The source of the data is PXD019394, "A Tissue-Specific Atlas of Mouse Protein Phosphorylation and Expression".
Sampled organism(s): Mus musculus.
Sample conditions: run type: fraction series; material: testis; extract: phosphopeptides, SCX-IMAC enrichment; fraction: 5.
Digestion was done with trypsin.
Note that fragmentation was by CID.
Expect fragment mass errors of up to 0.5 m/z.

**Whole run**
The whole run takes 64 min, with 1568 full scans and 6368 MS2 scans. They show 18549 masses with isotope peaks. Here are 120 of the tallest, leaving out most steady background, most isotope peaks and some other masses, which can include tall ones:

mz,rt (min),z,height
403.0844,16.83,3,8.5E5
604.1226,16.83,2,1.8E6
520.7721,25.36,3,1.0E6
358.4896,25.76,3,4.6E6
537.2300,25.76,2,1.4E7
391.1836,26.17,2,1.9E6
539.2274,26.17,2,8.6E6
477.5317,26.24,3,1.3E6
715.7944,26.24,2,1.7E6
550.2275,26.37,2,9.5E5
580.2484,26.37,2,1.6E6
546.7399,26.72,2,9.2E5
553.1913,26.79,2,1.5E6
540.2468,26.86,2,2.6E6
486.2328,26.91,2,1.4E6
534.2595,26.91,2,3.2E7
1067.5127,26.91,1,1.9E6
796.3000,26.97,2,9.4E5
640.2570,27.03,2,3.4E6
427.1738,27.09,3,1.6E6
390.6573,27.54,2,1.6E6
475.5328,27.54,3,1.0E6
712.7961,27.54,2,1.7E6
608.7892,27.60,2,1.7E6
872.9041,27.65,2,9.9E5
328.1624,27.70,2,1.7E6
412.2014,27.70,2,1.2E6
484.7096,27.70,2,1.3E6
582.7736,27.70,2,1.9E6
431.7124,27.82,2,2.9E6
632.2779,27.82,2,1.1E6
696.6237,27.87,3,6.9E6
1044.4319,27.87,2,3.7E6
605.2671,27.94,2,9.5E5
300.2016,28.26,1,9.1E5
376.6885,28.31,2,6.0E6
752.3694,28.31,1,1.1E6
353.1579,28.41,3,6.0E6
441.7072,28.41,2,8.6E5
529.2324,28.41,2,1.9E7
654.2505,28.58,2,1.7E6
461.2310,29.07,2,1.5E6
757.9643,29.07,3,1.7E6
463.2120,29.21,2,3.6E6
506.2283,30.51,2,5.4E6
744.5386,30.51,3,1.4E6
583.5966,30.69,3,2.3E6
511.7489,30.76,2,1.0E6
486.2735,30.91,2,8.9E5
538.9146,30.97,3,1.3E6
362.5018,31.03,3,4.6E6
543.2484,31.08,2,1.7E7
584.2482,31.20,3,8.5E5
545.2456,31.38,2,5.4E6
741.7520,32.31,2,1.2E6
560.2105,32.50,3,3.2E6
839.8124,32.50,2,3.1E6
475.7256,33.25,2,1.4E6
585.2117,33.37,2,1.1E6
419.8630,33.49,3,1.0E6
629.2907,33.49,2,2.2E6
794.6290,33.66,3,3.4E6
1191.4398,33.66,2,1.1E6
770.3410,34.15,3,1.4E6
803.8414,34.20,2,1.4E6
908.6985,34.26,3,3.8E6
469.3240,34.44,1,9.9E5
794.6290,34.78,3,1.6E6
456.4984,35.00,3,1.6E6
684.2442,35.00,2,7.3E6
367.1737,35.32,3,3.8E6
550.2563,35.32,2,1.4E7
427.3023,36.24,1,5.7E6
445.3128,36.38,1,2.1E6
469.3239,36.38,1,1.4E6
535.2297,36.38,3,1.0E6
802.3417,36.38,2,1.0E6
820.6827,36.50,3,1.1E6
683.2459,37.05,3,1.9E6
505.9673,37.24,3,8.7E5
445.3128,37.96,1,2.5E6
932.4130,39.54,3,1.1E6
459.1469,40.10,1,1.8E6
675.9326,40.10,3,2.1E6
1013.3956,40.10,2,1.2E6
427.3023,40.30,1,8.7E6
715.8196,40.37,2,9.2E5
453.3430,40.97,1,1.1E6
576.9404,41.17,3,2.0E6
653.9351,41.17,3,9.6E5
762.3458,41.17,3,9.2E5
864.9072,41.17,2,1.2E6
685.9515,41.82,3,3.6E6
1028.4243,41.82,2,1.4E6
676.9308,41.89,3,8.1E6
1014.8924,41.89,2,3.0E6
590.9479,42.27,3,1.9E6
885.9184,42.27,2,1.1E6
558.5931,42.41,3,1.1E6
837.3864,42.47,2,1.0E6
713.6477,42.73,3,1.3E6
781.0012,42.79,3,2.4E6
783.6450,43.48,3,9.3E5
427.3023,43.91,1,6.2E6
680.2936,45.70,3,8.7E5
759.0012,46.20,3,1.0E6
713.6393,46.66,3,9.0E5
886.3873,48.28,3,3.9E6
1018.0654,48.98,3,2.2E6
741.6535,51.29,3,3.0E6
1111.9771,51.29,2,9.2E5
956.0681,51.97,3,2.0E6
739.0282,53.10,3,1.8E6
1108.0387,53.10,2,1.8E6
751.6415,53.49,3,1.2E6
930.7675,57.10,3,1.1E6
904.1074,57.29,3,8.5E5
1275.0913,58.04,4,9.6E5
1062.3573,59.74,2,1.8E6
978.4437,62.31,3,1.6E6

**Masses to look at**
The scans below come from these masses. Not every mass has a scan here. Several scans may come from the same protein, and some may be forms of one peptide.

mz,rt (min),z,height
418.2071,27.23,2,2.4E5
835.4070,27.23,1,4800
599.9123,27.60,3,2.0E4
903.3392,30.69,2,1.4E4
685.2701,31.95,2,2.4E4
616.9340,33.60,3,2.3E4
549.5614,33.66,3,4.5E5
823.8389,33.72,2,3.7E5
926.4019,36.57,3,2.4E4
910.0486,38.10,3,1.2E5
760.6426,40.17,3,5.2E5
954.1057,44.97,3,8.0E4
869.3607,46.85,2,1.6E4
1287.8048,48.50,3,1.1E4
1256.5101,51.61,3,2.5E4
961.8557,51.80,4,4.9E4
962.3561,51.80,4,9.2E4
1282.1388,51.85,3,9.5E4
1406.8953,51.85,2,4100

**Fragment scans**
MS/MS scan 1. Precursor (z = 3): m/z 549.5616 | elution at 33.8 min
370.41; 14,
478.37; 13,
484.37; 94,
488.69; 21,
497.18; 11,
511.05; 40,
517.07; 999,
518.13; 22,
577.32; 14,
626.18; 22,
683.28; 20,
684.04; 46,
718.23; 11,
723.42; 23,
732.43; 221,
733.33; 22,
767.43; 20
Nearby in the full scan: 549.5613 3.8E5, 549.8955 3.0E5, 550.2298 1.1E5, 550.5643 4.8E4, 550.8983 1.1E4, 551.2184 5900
Assigned peaks: 517.07 precursor-H3PO4+++, 626.18 y10++, 684.04 y11++
Peptide call: IS(ph)DS(ph)ESEELPKPR
Assignment confidence: uncertain
Other possibilities: IS(ph)DSES(ph)EELPKPR [uncertain]
Localization is not certain.

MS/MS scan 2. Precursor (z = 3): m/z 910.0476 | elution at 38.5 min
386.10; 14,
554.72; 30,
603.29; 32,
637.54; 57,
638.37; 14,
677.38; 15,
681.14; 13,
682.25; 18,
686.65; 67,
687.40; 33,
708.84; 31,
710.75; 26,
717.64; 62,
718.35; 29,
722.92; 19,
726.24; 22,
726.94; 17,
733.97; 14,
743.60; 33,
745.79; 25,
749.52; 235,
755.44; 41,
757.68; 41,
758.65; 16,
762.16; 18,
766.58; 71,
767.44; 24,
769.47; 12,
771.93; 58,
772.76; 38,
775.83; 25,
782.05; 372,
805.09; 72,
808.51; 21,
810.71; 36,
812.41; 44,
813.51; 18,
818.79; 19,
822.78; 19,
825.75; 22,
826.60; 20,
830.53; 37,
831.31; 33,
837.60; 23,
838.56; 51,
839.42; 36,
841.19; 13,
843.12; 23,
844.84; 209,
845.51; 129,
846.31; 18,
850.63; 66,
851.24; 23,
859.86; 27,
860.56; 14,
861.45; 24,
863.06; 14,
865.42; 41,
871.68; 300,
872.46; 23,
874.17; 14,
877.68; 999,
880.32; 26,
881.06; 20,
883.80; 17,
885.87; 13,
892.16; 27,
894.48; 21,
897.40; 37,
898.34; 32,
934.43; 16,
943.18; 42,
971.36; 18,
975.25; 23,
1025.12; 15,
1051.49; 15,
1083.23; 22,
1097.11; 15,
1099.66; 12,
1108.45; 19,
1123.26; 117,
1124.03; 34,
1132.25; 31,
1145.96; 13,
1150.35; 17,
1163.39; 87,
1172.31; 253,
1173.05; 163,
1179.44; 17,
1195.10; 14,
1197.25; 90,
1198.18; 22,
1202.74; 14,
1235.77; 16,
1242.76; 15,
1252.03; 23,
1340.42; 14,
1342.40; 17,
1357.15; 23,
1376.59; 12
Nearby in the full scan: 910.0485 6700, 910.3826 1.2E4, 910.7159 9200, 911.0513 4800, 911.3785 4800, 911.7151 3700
Assigned peaks: 749.52 y19+++, 766.58 y13++, 782.05 y20+++, 830.53 y14++, 845.51 y15-H3PO4++, 859.86 b14++, 877.68 precursor-H3PO4+++, 897.40 y8, 943.18 y16++, 1123.26 y20-H3PO4++ or y19++, 1163.39 y20-H2O++ or y20-NH3++, 1172.31 y20++, 1197.25 b10, 1198.18 b10 isotope
Peptide call: MSS(ph)PPPS(ph)PQKC(cam)PS(ph)PISEHNGLIK
Assignment confidence: favoured
Other possibilities: MS(ph)SPPPS(ph)PQKC(cam)PS(ph)PISEHNGLIK [outside chance]
Localization is not certain.

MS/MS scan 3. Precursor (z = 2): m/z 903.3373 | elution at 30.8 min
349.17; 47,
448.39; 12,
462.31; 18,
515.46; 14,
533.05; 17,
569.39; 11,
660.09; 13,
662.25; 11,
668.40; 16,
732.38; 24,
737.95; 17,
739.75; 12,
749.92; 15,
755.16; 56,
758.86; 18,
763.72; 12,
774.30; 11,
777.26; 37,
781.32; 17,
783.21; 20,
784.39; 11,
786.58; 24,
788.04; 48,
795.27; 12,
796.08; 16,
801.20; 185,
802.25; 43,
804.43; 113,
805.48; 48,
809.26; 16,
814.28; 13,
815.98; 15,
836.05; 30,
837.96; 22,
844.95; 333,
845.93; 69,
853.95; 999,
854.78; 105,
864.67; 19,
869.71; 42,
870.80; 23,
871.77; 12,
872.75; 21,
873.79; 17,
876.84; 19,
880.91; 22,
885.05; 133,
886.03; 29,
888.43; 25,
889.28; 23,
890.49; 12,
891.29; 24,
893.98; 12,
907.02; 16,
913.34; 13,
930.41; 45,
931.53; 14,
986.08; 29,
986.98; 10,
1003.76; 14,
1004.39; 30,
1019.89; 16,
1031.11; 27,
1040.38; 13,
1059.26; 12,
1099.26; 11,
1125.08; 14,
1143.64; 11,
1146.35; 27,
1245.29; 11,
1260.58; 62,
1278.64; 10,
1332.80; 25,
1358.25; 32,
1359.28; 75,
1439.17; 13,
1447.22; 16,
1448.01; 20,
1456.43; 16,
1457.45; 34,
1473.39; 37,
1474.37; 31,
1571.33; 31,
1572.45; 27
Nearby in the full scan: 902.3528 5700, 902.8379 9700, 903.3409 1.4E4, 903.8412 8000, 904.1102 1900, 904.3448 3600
Assigned peaks: 349.17 y3, 732.38 y7-NH3, 755.16 y14-H3PO4++, 804.43 y14++, 844.95 y15-H2O++, 1146.35 y10, 1260.58 b12-H3PO4, 1358.25 b12, 1457.45 b13
Peptide call: VVC(cam)DADDS(ph)DSDVVSDK
Assignment confidence: favoured
Other possibilities: VVC(cam)DADDSDS(ph)DVVSDK [outside chance]
Localization is not certain.

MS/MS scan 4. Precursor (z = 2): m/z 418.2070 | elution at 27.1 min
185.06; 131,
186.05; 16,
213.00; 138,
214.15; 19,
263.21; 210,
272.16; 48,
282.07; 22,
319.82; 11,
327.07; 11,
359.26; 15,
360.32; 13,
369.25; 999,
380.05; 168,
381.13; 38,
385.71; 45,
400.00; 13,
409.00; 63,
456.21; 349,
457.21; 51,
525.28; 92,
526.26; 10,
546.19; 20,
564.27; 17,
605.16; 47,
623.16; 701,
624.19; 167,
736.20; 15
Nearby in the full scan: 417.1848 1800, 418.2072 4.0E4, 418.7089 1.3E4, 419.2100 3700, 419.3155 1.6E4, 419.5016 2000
Assigned peaks: 185.06 a2, 213.00 b2, 263.21 y5-H3PO4++, 272.16 y2, 282.07 b3-H3PO4, 369.25 precursor-H3PO4++, 380.05 b3, 381.13 b3 isotope, 409.00 precursor-H2O++, 456.21 y4, 457.21 y4 isotope, 525.28 y5-H3PO4, 526.26 y5-H3PO4 isotope, 605.16 y5-H2O, 623.16 y5, 624.19 y5 isotope
Peptide call: VIS(ph)PSPR
Assignment confidence: secure

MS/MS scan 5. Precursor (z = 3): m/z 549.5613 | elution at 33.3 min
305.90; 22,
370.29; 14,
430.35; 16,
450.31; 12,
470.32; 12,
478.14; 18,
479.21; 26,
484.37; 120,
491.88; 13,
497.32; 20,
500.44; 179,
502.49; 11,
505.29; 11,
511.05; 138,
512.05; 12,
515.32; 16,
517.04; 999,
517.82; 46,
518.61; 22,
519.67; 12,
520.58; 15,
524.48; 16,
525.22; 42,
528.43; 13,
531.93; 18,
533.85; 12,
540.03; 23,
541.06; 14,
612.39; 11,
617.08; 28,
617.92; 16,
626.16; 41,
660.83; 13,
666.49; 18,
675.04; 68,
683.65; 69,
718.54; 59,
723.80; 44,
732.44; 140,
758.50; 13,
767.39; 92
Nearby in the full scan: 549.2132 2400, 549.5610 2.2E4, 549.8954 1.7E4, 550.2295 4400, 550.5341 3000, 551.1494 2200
Assigned peaks: 305.90 y5++, 517.04 precursor-H3PO4+++, 675.04 y11-H3PO4++, 718.54 y12-H3PO4++, 723.80 y11++, 767.39 y12++
Peptide call: ISDS(ph)ES(ph)EELPKPR
Assignment confidence: probable
Other possibilities: IS(ph)DSES(ph)EELPKPR [outside chance]
Localization is not certain.

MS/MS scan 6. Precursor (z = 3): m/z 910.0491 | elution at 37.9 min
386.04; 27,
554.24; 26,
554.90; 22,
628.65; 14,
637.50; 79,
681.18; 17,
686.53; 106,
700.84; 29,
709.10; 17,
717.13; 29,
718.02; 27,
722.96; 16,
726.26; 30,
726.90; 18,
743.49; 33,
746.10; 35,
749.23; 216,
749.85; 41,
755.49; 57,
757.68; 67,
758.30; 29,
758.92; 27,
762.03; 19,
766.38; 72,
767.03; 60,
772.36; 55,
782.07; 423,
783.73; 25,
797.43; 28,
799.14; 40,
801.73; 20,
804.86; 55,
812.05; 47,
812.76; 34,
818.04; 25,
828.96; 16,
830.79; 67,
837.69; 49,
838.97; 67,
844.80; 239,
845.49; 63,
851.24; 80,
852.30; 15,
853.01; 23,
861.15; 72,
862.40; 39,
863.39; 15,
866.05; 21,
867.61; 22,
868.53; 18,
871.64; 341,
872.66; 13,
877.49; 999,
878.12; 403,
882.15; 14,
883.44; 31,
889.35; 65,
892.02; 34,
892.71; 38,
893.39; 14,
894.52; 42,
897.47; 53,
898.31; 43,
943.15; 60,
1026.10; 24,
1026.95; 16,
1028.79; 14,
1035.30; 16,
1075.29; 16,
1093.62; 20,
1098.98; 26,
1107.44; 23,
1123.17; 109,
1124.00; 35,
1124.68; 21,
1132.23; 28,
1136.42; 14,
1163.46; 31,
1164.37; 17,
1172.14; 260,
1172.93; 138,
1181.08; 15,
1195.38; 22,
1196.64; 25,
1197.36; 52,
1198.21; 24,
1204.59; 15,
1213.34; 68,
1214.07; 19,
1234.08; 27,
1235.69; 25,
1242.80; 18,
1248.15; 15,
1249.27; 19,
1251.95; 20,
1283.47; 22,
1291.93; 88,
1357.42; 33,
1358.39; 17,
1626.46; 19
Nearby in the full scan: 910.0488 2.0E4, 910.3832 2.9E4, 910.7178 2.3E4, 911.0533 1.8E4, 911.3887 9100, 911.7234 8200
Assigned peaks: 386.04 b3, 637.50 y12-H3PO4++, 686.53 y12++, 749.23 y20-H3PO4+++ or y19+++, 766.38 y13++, 782.07 y20+++, 845.49 y15-H3PO4++, 851.24 b14-NH3++ or b14-H2O++, 867.61 b15-H3PO4++, 877.49 precursor-H3PO4+++, 897.47 y8, 943.15 y16++, 1026.10 y18-H3PO4++, 1123.17 y20-H3PO4++, 1172.14 y20++, 1197.36 b10, 1198.21 b10 isotope, 1291.93 b22++, 1357.42 b11, 1358.39 b11 isotope
Peptide call: MSS(ph)PPPS(ph)PQKC(cam)PS(ph)PISEHNGLIK
Assignment confidence: favoured
Other possibilities: MS(ph)SPPPS(ph)PQKC(cam)PS(ph)PISEHNGLIK [outside chance]
Localization is not certain.

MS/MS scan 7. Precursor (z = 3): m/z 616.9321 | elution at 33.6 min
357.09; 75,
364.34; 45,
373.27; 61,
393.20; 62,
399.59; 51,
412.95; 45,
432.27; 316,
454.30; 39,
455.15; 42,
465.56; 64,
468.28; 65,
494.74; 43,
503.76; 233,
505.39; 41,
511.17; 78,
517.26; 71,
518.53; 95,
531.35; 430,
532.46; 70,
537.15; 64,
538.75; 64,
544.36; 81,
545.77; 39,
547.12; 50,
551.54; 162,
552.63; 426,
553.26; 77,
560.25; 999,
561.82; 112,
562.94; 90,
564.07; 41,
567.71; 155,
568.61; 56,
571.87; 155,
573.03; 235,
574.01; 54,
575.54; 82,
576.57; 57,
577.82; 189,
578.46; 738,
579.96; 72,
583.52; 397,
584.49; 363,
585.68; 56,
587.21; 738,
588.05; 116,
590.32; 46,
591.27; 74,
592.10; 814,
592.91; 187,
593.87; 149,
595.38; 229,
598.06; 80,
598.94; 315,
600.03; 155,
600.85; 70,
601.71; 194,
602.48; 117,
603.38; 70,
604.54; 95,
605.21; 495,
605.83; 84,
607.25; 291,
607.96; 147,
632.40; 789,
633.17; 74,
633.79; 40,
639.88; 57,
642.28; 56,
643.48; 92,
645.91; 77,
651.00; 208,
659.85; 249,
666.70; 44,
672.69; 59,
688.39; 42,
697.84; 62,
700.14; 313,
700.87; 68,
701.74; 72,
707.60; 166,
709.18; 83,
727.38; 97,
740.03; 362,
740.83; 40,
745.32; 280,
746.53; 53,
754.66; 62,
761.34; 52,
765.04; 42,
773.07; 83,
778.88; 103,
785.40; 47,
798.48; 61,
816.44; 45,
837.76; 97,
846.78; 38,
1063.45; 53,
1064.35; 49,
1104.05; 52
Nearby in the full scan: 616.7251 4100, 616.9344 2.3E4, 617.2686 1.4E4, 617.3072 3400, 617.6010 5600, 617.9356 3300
Assigned peaks: 432.27 y3, 468.28 b8-H3PO4++, 503.76 b9-H3PO4++, 531.35 y4, 532.46 y4 isotope, 552.63 b9++, 560.25 b10-H3PO4++, 632.40 y5, 651.00 b11-H2O++, 659.85 b11++, 727.38 y6-H2O, 745.32 y6, 816.44 y7, 837.76 b14++
Peptide call: LRS(ph)ADS(ph)ENALTVQER
Assignment confidence: secure

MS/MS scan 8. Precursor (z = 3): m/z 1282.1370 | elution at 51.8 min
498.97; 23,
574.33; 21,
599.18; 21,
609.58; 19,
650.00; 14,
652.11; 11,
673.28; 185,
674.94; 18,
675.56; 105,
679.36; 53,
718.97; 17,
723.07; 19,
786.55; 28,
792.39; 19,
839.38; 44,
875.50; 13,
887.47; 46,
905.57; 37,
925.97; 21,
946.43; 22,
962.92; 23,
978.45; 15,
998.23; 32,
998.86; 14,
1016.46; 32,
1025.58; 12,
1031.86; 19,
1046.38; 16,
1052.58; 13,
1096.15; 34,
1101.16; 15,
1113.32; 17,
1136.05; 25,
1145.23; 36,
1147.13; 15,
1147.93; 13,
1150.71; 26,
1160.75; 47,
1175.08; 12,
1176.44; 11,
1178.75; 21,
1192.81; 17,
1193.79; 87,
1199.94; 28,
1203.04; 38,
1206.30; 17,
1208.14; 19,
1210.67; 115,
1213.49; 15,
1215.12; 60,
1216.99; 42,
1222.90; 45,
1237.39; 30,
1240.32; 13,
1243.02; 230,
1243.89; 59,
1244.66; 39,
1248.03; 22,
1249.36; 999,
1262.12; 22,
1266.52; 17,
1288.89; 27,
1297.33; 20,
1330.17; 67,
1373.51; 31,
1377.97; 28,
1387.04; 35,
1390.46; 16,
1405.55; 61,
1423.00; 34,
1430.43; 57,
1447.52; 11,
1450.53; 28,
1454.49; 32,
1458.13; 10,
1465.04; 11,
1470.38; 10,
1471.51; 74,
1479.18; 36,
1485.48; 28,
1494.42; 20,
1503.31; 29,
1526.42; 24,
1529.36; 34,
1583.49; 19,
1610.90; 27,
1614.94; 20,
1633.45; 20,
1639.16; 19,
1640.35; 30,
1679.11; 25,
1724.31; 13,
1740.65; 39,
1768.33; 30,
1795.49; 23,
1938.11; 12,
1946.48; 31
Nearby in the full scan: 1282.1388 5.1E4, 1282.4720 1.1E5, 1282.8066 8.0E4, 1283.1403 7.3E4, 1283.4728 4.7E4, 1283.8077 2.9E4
Assigned peaks: 574.33 y10++, 673.28 y6, 675.56 y12++, 679.36 b5, 786.55 y7, 839.38 b6, 887.47 y8, 905.57 y16++, 962.92 y17++, 1016.46 y9, 1145.23 y21-H3PO4++, 1193.79 y21++, 1249.36 precursor-H3PO4+++, 1454.49 y26-H3PO4++, 1740.65 y29++
Peptide call: NSYWQC(cam)SEC(cam)DQAGS(ph)S(ph)DMEAEMAMETLPDGTKR
Assignment confidence: probable

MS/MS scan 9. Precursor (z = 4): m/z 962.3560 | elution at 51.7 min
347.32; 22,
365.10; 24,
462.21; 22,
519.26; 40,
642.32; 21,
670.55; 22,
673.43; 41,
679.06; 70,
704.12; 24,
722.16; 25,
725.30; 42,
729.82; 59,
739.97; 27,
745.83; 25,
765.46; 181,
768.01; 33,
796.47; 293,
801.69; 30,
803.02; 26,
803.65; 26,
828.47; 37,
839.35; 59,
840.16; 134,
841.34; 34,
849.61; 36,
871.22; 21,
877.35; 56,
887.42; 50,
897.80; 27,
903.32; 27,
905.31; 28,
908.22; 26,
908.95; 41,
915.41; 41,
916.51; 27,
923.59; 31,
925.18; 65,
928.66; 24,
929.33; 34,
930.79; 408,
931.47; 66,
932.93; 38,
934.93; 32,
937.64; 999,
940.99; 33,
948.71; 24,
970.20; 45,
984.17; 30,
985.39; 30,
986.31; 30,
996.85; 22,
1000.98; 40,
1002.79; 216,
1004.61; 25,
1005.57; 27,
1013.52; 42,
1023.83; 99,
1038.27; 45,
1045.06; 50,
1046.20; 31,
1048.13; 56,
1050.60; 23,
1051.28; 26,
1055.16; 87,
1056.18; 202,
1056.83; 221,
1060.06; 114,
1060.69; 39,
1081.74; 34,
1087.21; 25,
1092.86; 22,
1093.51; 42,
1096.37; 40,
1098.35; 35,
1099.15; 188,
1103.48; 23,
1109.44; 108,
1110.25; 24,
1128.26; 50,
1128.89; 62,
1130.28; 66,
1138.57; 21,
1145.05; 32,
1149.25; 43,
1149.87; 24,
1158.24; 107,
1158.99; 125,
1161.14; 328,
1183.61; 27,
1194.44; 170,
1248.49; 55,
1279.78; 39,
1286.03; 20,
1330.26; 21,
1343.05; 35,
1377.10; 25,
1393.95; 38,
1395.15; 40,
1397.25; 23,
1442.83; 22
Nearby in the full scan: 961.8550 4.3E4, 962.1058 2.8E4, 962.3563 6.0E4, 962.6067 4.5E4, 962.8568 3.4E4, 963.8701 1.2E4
Assigned peaks: 365.10 b3, 679.06 b5, 765.46 b12++, 796.47 y21+++, 840.16 y15++, 887.42 y8, 930.79 y24+++, 937.64 precursor-H3PO4++++, 1002.79 y26+++, 1055.16 b8, 1056.18 y27+++, 1099.15 b18-H3PO4++, 1109.44 y20-H3PO4++, 1158.24 y20++, 1161.14 y29+++, 1194.44 y21++, 1330.26 b10
Peptide call: NSYWQC(cam)SEC(cam)DQAGS(ph)S(ph)DMEAEMAMETLPDGTKR picked at isotope +2
Assignment confidence: probable
Other possibilities: NSYWQC(cam)SEC(cam)DQAGS(ph)SDMEAEMAMET(ph)LPDGTKR picked at isotope +2 [outside chance]
Localization is not certain.

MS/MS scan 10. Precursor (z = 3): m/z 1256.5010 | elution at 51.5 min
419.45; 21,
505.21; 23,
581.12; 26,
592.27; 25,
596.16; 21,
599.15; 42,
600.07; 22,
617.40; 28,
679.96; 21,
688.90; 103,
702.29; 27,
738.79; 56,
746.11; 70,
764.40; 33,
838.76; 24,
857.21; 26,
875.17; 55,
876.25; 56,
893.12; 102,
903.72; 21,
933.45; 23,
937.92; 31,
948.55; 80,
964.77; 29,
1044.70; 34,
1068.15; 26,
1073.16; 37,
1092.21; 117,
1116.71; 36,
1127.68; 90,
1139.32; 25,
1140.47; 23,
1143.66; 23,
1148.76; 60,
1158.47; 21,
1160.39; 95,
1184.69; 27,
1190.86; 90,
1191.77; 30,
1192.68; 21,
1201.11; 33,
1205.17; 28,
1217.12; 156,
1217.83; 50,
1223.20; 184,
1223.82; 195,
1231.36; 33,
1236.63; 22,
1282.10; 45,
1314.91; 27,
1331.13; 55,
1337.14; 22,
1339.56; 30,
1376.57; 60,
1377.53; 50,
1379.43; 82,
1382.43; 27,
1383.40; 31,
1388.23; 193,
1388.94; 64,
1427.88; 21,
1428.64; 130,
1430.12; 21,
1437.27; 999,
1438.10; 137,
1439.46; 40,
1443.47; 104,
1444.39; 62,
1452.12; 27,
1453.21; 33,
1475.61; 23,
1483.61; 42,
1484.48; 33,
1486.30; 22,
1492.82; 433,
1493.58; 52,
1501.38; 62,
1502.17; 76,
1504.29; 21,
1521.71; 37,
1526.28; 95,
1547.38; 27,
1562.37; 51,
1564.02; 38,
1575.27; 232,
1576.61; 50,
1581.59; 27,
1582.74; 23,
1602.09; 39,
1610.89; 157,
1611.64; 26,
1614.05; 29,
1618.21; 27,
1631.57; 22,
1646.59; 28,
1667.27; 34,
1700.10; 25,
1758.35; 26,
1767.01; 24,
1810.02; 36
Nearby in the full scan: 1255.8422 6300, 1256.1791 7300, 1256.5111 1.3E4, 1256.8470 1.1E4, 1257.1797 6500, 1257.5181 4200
Assigned peaks: 505.21 y5, 688.90 y13++, 764.40 b7, 893.12 b8, 933.45 y9, 937.92 y18-H3PO4++, 1092.21 y29-H2O+++, 1127.68 y20++, 1143.66 y21-H3PO4++, 1190.86 y11 or b21-H3PO4++, 1201.11 y22-H3PO4++, 1223.82 precursor-H3PO4+++, 1383.40 b12, 1428.64 y25-H2O++, 1437.27 y25++, 1453.21 y26-H3PO4++, 1502.17 y26++, 1581.59 b14-H3PO4, 1610.89 y28++, 1618.21 b29-H3PO4++, 1631.57 b28++, 1667.27 b29++
Peptide call: ETDEAAFEPDYN(deam)ES(ph)DS(ph)ESNVSVKEEEAVASISK picked at isotope +1
Assignment confidence: probable

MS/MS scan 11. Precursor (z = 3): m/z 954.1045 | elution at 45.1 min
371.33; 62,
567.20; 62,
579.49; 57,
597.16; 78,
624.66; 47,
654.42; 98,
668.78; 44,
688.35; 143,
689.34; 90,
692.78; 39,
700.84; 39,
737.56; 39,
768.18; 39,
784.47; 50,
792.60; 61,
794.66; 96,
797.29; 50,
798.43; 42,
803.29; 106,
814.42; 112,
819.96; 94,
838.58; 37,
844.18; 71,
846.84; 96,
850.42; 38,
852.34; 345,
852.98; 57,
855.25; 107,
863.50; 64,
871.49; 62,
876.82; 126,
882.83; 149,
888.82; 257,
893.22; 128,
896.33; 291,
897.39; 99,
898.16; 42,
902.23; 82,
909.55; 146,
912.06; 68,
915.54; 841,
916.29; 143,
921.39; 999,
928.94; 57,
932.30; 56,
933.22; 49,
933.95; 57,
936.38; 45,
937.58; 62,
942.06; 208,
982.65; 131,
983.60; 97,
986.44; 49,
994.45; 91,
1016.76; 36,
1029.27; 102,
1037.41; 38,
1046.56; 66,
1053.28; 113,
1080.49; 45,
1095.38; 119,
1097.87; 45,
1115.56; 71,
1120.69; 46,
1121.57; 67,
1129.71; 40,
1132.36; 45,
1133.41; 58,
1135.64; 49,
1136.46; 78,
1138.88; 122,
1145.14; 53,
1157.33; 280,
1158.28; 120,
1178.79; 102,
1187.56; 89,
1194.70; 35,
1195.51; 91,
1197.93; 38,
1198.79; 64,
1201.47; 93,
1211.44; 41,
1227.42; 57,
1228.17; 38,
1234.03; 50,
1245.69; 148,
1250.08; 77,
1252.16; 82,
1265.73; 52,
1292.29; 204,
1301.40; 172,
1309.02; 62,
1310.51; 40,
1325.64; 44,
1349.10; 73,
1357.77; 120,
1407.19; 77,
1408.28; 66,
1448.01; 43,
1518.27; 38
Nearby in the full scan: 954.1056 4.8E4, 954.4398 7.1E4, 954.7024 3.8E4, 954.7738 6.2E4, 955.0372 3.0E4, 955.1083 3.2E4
Assigned peaks: 597.16 b5, 654.42 b12-H2O++, 688.35 y6, 768.18 y13++, 794.66 y14-H2O++, 797.29 b7, 803.29 y15-H3PO4++, 844.18 y8-H3PO4, 846.84 b16-H3PO4++, 852.34 y15++, 855.25 y7, 882.83 y23+++, 896.33 b8, 897.39 b8 isotope, 916.29 y24+++, 921.39 precursor-H3PO4+++, 932.30 y16++, 933.95 y17-H3PO4++, 942.06 y8, 982.65 y17++, 994.45 b18-H2O++, 1053.28 y9-NH3, 1132.36 y20++, 1157.33 b10, 1158.28 b10 isotope, 1187.56 b22-H3PO4++, 1245.69 y22++, 1252.16 b23-H3PO4++, 1301.40 b23++, 1357.77 b24++
Peptide call: LTRPESLVTC(cam)PAQGS(ph)LQSS(ph)PAMEIK
Assignment confidence: favoured
Other possibilities: LTRPESLVTC(cam)PAQGS(ph)LQS(ph)SPAMEIK [outside chance]; LTRPESLVTC(cam)PAQGSLQS(ph)S(ph)PAMEIK [outside chance]
Localization is not certain.

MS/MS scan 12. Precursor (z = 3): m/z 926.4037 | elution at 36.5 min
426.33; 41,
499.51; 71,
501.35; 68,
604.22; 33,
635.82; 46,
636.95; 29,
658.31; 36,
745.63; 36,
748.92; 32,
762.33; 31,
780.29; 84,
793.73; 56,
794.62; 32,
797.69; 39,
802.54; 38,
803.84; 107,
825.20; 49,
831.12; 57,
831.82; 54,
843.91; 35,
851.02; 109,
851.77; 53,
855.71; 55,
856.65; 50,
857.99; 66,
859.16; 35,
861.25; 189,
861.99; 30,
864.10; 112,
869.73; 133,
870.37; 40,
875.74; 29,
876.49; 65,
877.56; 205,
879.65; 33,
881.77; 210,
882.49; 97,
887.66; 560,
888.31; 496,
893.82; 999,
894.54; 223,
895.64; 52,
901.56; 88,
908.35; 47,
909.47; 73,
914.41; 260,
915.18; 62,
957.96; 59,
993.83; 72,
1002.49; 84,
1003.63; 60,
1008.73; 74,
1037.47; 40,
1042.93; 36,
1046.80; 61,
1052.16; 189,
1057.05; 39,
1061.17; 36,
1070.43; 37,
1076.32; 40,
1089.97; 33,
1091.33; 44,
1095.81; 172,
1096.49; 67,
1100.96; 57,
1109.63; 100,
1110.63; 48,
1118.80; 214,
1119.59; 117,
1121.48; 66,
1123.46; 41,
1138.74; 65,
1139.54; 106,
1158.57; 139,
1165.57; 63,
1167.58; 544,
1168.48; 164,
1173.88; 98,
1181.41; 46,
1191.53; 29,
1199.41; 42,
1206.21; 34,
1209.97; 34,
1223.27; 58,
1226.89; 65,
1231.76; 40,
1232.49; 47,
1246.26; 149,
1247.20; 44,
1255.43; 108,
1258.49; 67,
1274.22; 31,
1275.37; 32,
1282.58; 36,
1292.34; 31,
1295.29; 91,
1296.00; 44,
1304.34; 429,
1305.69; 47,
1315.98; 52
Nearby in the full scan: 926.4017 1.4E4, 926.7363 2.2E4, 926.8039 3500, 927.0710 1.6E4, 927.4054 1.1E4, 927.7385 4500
Assigned peaks: 501.35 b6, 780.29 y7, 851.02 y24+++, 869.73 y25+++, 893.82 precursor-H3PO4+++, 901.56 y16++, 1052.16 y19++, 1095.81 y20++, 1118.80 y22-H3PO4++, 1158.57 y22-H2O++, 1167.58 y22++, 1304.34 y25++
Peptide call: VAGSEGSSSTLVDYTS(ph)TSSTGGS(ph)PVRK
Assignment confidence: outside chance
Other possibilities: VAGSEGSSSTLVDYTSTS(ph)STGGS(ph)PVRK [outside chance]; VAGSEGSSSTLVDY(ph)TSTSSTGGS(ph)PVRK [outside chance]; VAGSEGSSSTLVDYT(ph)STSSTGGS(ph)PVRK [outside chance]
Localization is not certain.

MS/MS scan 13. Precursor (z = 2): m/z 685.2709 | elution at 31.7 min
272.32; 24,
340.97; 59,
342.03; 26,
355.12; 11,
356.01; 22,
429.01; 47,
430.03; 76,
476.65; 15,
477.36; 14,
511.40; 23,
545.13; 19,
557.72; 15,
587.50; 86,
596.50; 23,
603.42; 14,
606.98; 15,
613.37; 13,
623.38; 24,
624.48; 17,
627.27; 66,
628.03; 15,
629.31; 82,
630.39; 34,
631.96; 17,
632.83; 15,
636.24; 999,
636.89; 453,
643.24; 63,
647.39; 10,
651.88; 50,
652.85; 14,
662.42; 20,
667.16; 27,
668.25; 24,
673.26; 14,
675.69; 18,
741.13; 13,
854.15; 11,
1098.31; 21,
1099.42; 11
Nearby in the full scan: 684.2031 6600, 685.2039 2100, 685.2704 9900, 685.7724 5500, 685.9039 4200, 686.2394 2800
Assigned peaks: 272.32 y2, 511.40 y8-H3PO4++, 629.31 y5, 630.39 y5 isotope, 636.24 precursor-H3PO4++, 643.24 b5-H3PO4, 1098.31 b8, 1099.42 b8 isotope
Peptide call: SYS(ph)RS(ph)PPYPR
Assignment confidence: uncertain
Other possibilities: S(ph)YSRS(ph)PPYPR [outside chance]
Localization is not certain.

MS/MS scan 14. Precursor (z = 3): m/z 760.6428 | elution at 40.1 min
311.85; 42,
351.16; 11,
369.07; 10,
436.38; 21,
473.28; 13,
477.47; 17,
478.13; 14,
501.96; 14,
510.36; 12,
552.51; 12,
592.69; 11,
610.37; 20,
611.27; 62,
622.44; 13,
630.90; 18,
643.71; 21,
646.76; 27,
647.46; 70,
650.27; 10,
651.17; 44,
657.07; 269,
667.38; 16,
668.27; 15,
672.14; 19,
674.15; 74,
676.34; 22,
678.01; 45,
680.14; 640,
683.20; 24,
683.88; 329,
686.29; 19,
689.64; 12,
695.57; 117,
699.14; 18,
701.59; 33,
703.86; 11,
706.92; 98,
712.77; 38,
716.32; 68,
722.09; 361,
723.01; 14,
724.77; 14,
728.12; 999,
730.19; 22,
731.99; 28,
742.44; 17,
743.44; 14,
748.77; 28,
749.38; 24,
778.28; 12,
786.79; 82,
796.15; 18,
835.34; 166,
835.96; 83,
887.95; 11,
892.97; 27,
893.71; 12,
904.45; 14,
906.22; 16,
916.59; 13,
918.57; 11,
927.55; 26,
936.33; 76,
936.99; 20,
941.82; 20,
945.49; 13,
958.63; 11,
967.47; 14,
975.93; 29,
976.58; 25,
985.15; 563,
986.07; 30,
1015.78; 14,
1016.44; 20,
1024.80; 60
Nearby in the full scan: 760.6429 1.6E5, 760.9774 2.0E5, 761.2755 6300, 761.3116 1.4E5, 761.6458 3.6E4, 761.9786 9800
Assigned peaks: 436.38 y8++, 611.27 b6, 657.07 y18+++, 680.14 y19-H3PO4+++, 728.12 precursor-H3PO4+++, 786.79 y15-H3PO4++, 835.34 y15++, 892.97 y16++, 985.15 y18++
Peptide call: SGS(ph)PSDNS(ph)GAEEMEVSLAKPK
Assignment confidence: uncertain
Other possibilities: S(ph)GSPSDNS(ph)GAEEMEVSLAKPK [outside chance]; SGSPS(ph)DNS(ph)GAEEMEVSLAKPK [outside chance]
Localization is not certain.

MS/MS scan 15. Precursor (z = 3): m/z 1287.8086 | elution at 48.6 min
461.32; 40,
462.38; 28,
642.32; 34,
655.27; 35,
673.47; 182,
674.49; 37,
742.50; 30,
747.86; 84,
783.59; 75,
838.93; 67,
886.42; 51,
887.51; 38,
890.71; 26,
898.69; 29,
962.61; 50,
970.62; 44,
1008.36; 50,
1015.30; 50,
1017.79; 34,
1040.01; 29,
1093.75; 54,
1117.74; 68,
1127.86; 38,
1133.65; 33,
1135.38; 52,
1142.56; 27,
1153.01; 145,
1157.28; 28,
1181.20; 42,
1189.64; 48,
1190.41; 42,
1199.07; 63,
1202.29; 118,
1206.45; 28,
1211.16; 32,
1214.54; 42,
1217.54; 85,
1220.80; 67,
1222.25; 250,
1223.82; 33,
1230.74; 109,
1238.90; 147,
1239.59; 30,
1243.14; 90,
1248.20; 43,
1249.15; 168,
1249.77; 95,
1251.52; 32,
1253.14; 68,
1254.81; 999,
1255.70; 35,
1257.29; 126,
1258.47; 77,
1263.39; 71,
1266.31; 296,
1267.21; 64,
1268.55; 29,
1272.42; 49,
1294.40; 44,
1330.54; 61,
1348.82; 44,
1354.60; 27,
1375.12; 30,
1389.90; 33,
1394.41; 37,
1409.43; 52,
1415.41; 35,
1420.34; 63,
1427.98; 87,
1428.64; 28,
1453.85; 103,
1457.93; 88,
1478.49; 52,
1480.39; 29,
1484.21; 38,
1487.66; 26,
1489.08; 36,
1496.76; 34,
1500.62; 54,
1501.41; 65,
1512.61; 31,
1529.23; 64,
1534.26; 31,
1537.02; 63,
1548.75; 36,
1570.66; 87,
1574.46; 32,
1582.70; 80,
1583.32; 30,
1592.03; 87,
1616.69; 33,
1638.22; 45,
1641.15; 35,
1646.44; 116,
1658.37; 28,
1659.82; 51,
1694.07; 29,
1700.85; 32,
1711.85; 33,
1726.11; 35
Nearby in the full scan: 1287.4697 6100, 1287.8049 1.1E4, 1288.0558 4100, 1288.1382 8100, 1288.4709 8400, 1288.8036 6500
Assigned peaks: 461.32 y4, 673.47 y6, 674.49 y6 isotope, 747.86 y13++, 1153.01 y21-H3PO4++, 1202.29 y21++, 1249.77 y31+++, 1254.81 precursor-H3PO4+++, 1257.29 y22-H2O++ or y22-NH3++, 1266.31 y22++, 1330.54 b10, 1354.60 y24-H3PO4++, 1592.03 y27++
Peptide call: NSYWQC(cam)SEC(cam)DQAGS(ph)S(ph)DMEAEMAM(ox)ETLPDGTKR picked at isotope +1
Assignment confidence: uncertain
Other possibilities: NSYWQC(cam)SEC(cam)DQAGS(ph)S(ph)DMEAEM(ox)AMETLPDGTKR picked at isotope +1 [outside chance]
Localization is not certain.

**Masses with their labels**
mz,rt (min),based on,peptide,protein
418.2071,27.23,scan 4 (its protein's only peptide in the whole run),VIS(ph)PSPR,Lrrc49 (or a close relative) (rests on one peptide)
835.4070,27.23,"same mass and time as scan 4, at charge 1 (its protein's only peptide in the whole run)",VIS(ph)PSPR,Lrrc49 (or a close relative) (rests on one peptide)
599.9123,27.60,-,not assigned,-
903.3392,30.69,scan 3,VVC(cam)DADDS(ph)DSDVVSDK (site uncertain),Iws1
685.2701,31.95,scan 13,SYS(ph)RS(ph)PPYPR (site uncertain),Rbbp6
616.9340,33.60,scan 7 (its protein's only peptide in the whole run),LRS(ph)ADS(ph)ENALTVQER,Map3k3 (rests on one peptide)
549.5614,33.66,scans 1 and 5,ISDS(ph)ES(ph)EELPKPR (site uncertain),Iws1
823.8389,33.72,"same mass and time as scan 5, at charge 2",ISDS(ph)ES(ph)EELPKPR (site uncertain),Iws1
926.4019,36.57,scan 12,VAGSEGSSSTLVDYTS(ph)TSSTGGS(ph)PVRK (only a guess),"Rbbp6, if the peptide is right"
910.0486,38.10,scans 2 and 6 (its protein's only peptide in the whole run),MSS(ph)PPPS(ph)PQKC(cam)PS(ph)PISEHNGLIK (site uncertain),Fndc3a (rests on one peptide)
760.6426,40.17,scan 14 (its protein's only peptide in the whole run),SGS(ph)PSDNS(ph)GAEEMEVSLAKPK (site uncertain),Akt1 (rests on one peptide)
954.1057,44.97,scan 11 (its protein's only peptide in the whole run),LTRPESLVTC(cam)PAQGS(ph)LQSS(ph)PAMEIK (site uncertain),Tcfl5 (rests on one peptide)
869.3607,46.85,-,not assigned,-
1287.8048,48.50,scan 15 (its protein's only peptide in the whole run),NSYWQC(cam)SEC(cam)DQAGS(ph)S(ph)DMEAEMAM(ox)ETLPDGTKR picked at isotope +1 (only a guess),"Phf14, if the peptide is right (rests on one peptide)"
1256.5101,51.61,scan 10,ETDEAAFEPDYN(deam)ES(ph)DS(ph)ESNVSVKEEEAVASISK picked at isotope +1,Rbbp6
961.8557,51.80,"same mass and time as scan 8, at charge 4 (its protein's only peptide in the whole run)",NSYWQC(cam)SEC(cam)DQAGS(ph)S(ph)DMEAEMAMETLPDGTKR,Phf14 (rests on one peptide)
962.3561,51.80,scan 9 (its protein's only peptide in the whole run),NSYWQC(cam)SEC(cam)DQAGS(ph)S(ph)DMEAEMAMETLPDGTKR picked at isotope +2 (site uncertain),Phf14 (rests on one peptide)
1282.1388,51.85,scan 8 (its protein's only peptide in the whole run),NSYWQC(cam)SEC(cam)DQAGS(ph)S(ph)DMEAEMAMETLPDGTKR,Phf14 (rests on one peptide)
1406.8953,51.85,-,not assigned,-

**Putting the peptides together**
- Scans 1, 3 and 5: 2 peptides of Protein IWS1 homolog (Iws1, Q8C1D8). These scans cover residues 182-194 and 359-374 of its 766 residues.
- Scans 10 and 13: 2 peptides of E3 ubiquitin-protein ligase RBBP6 (Rbbp6, P97868). These scans cover residues 727-736 and 1631-1663 of its 1790 residues. Scan 12 may belong here too.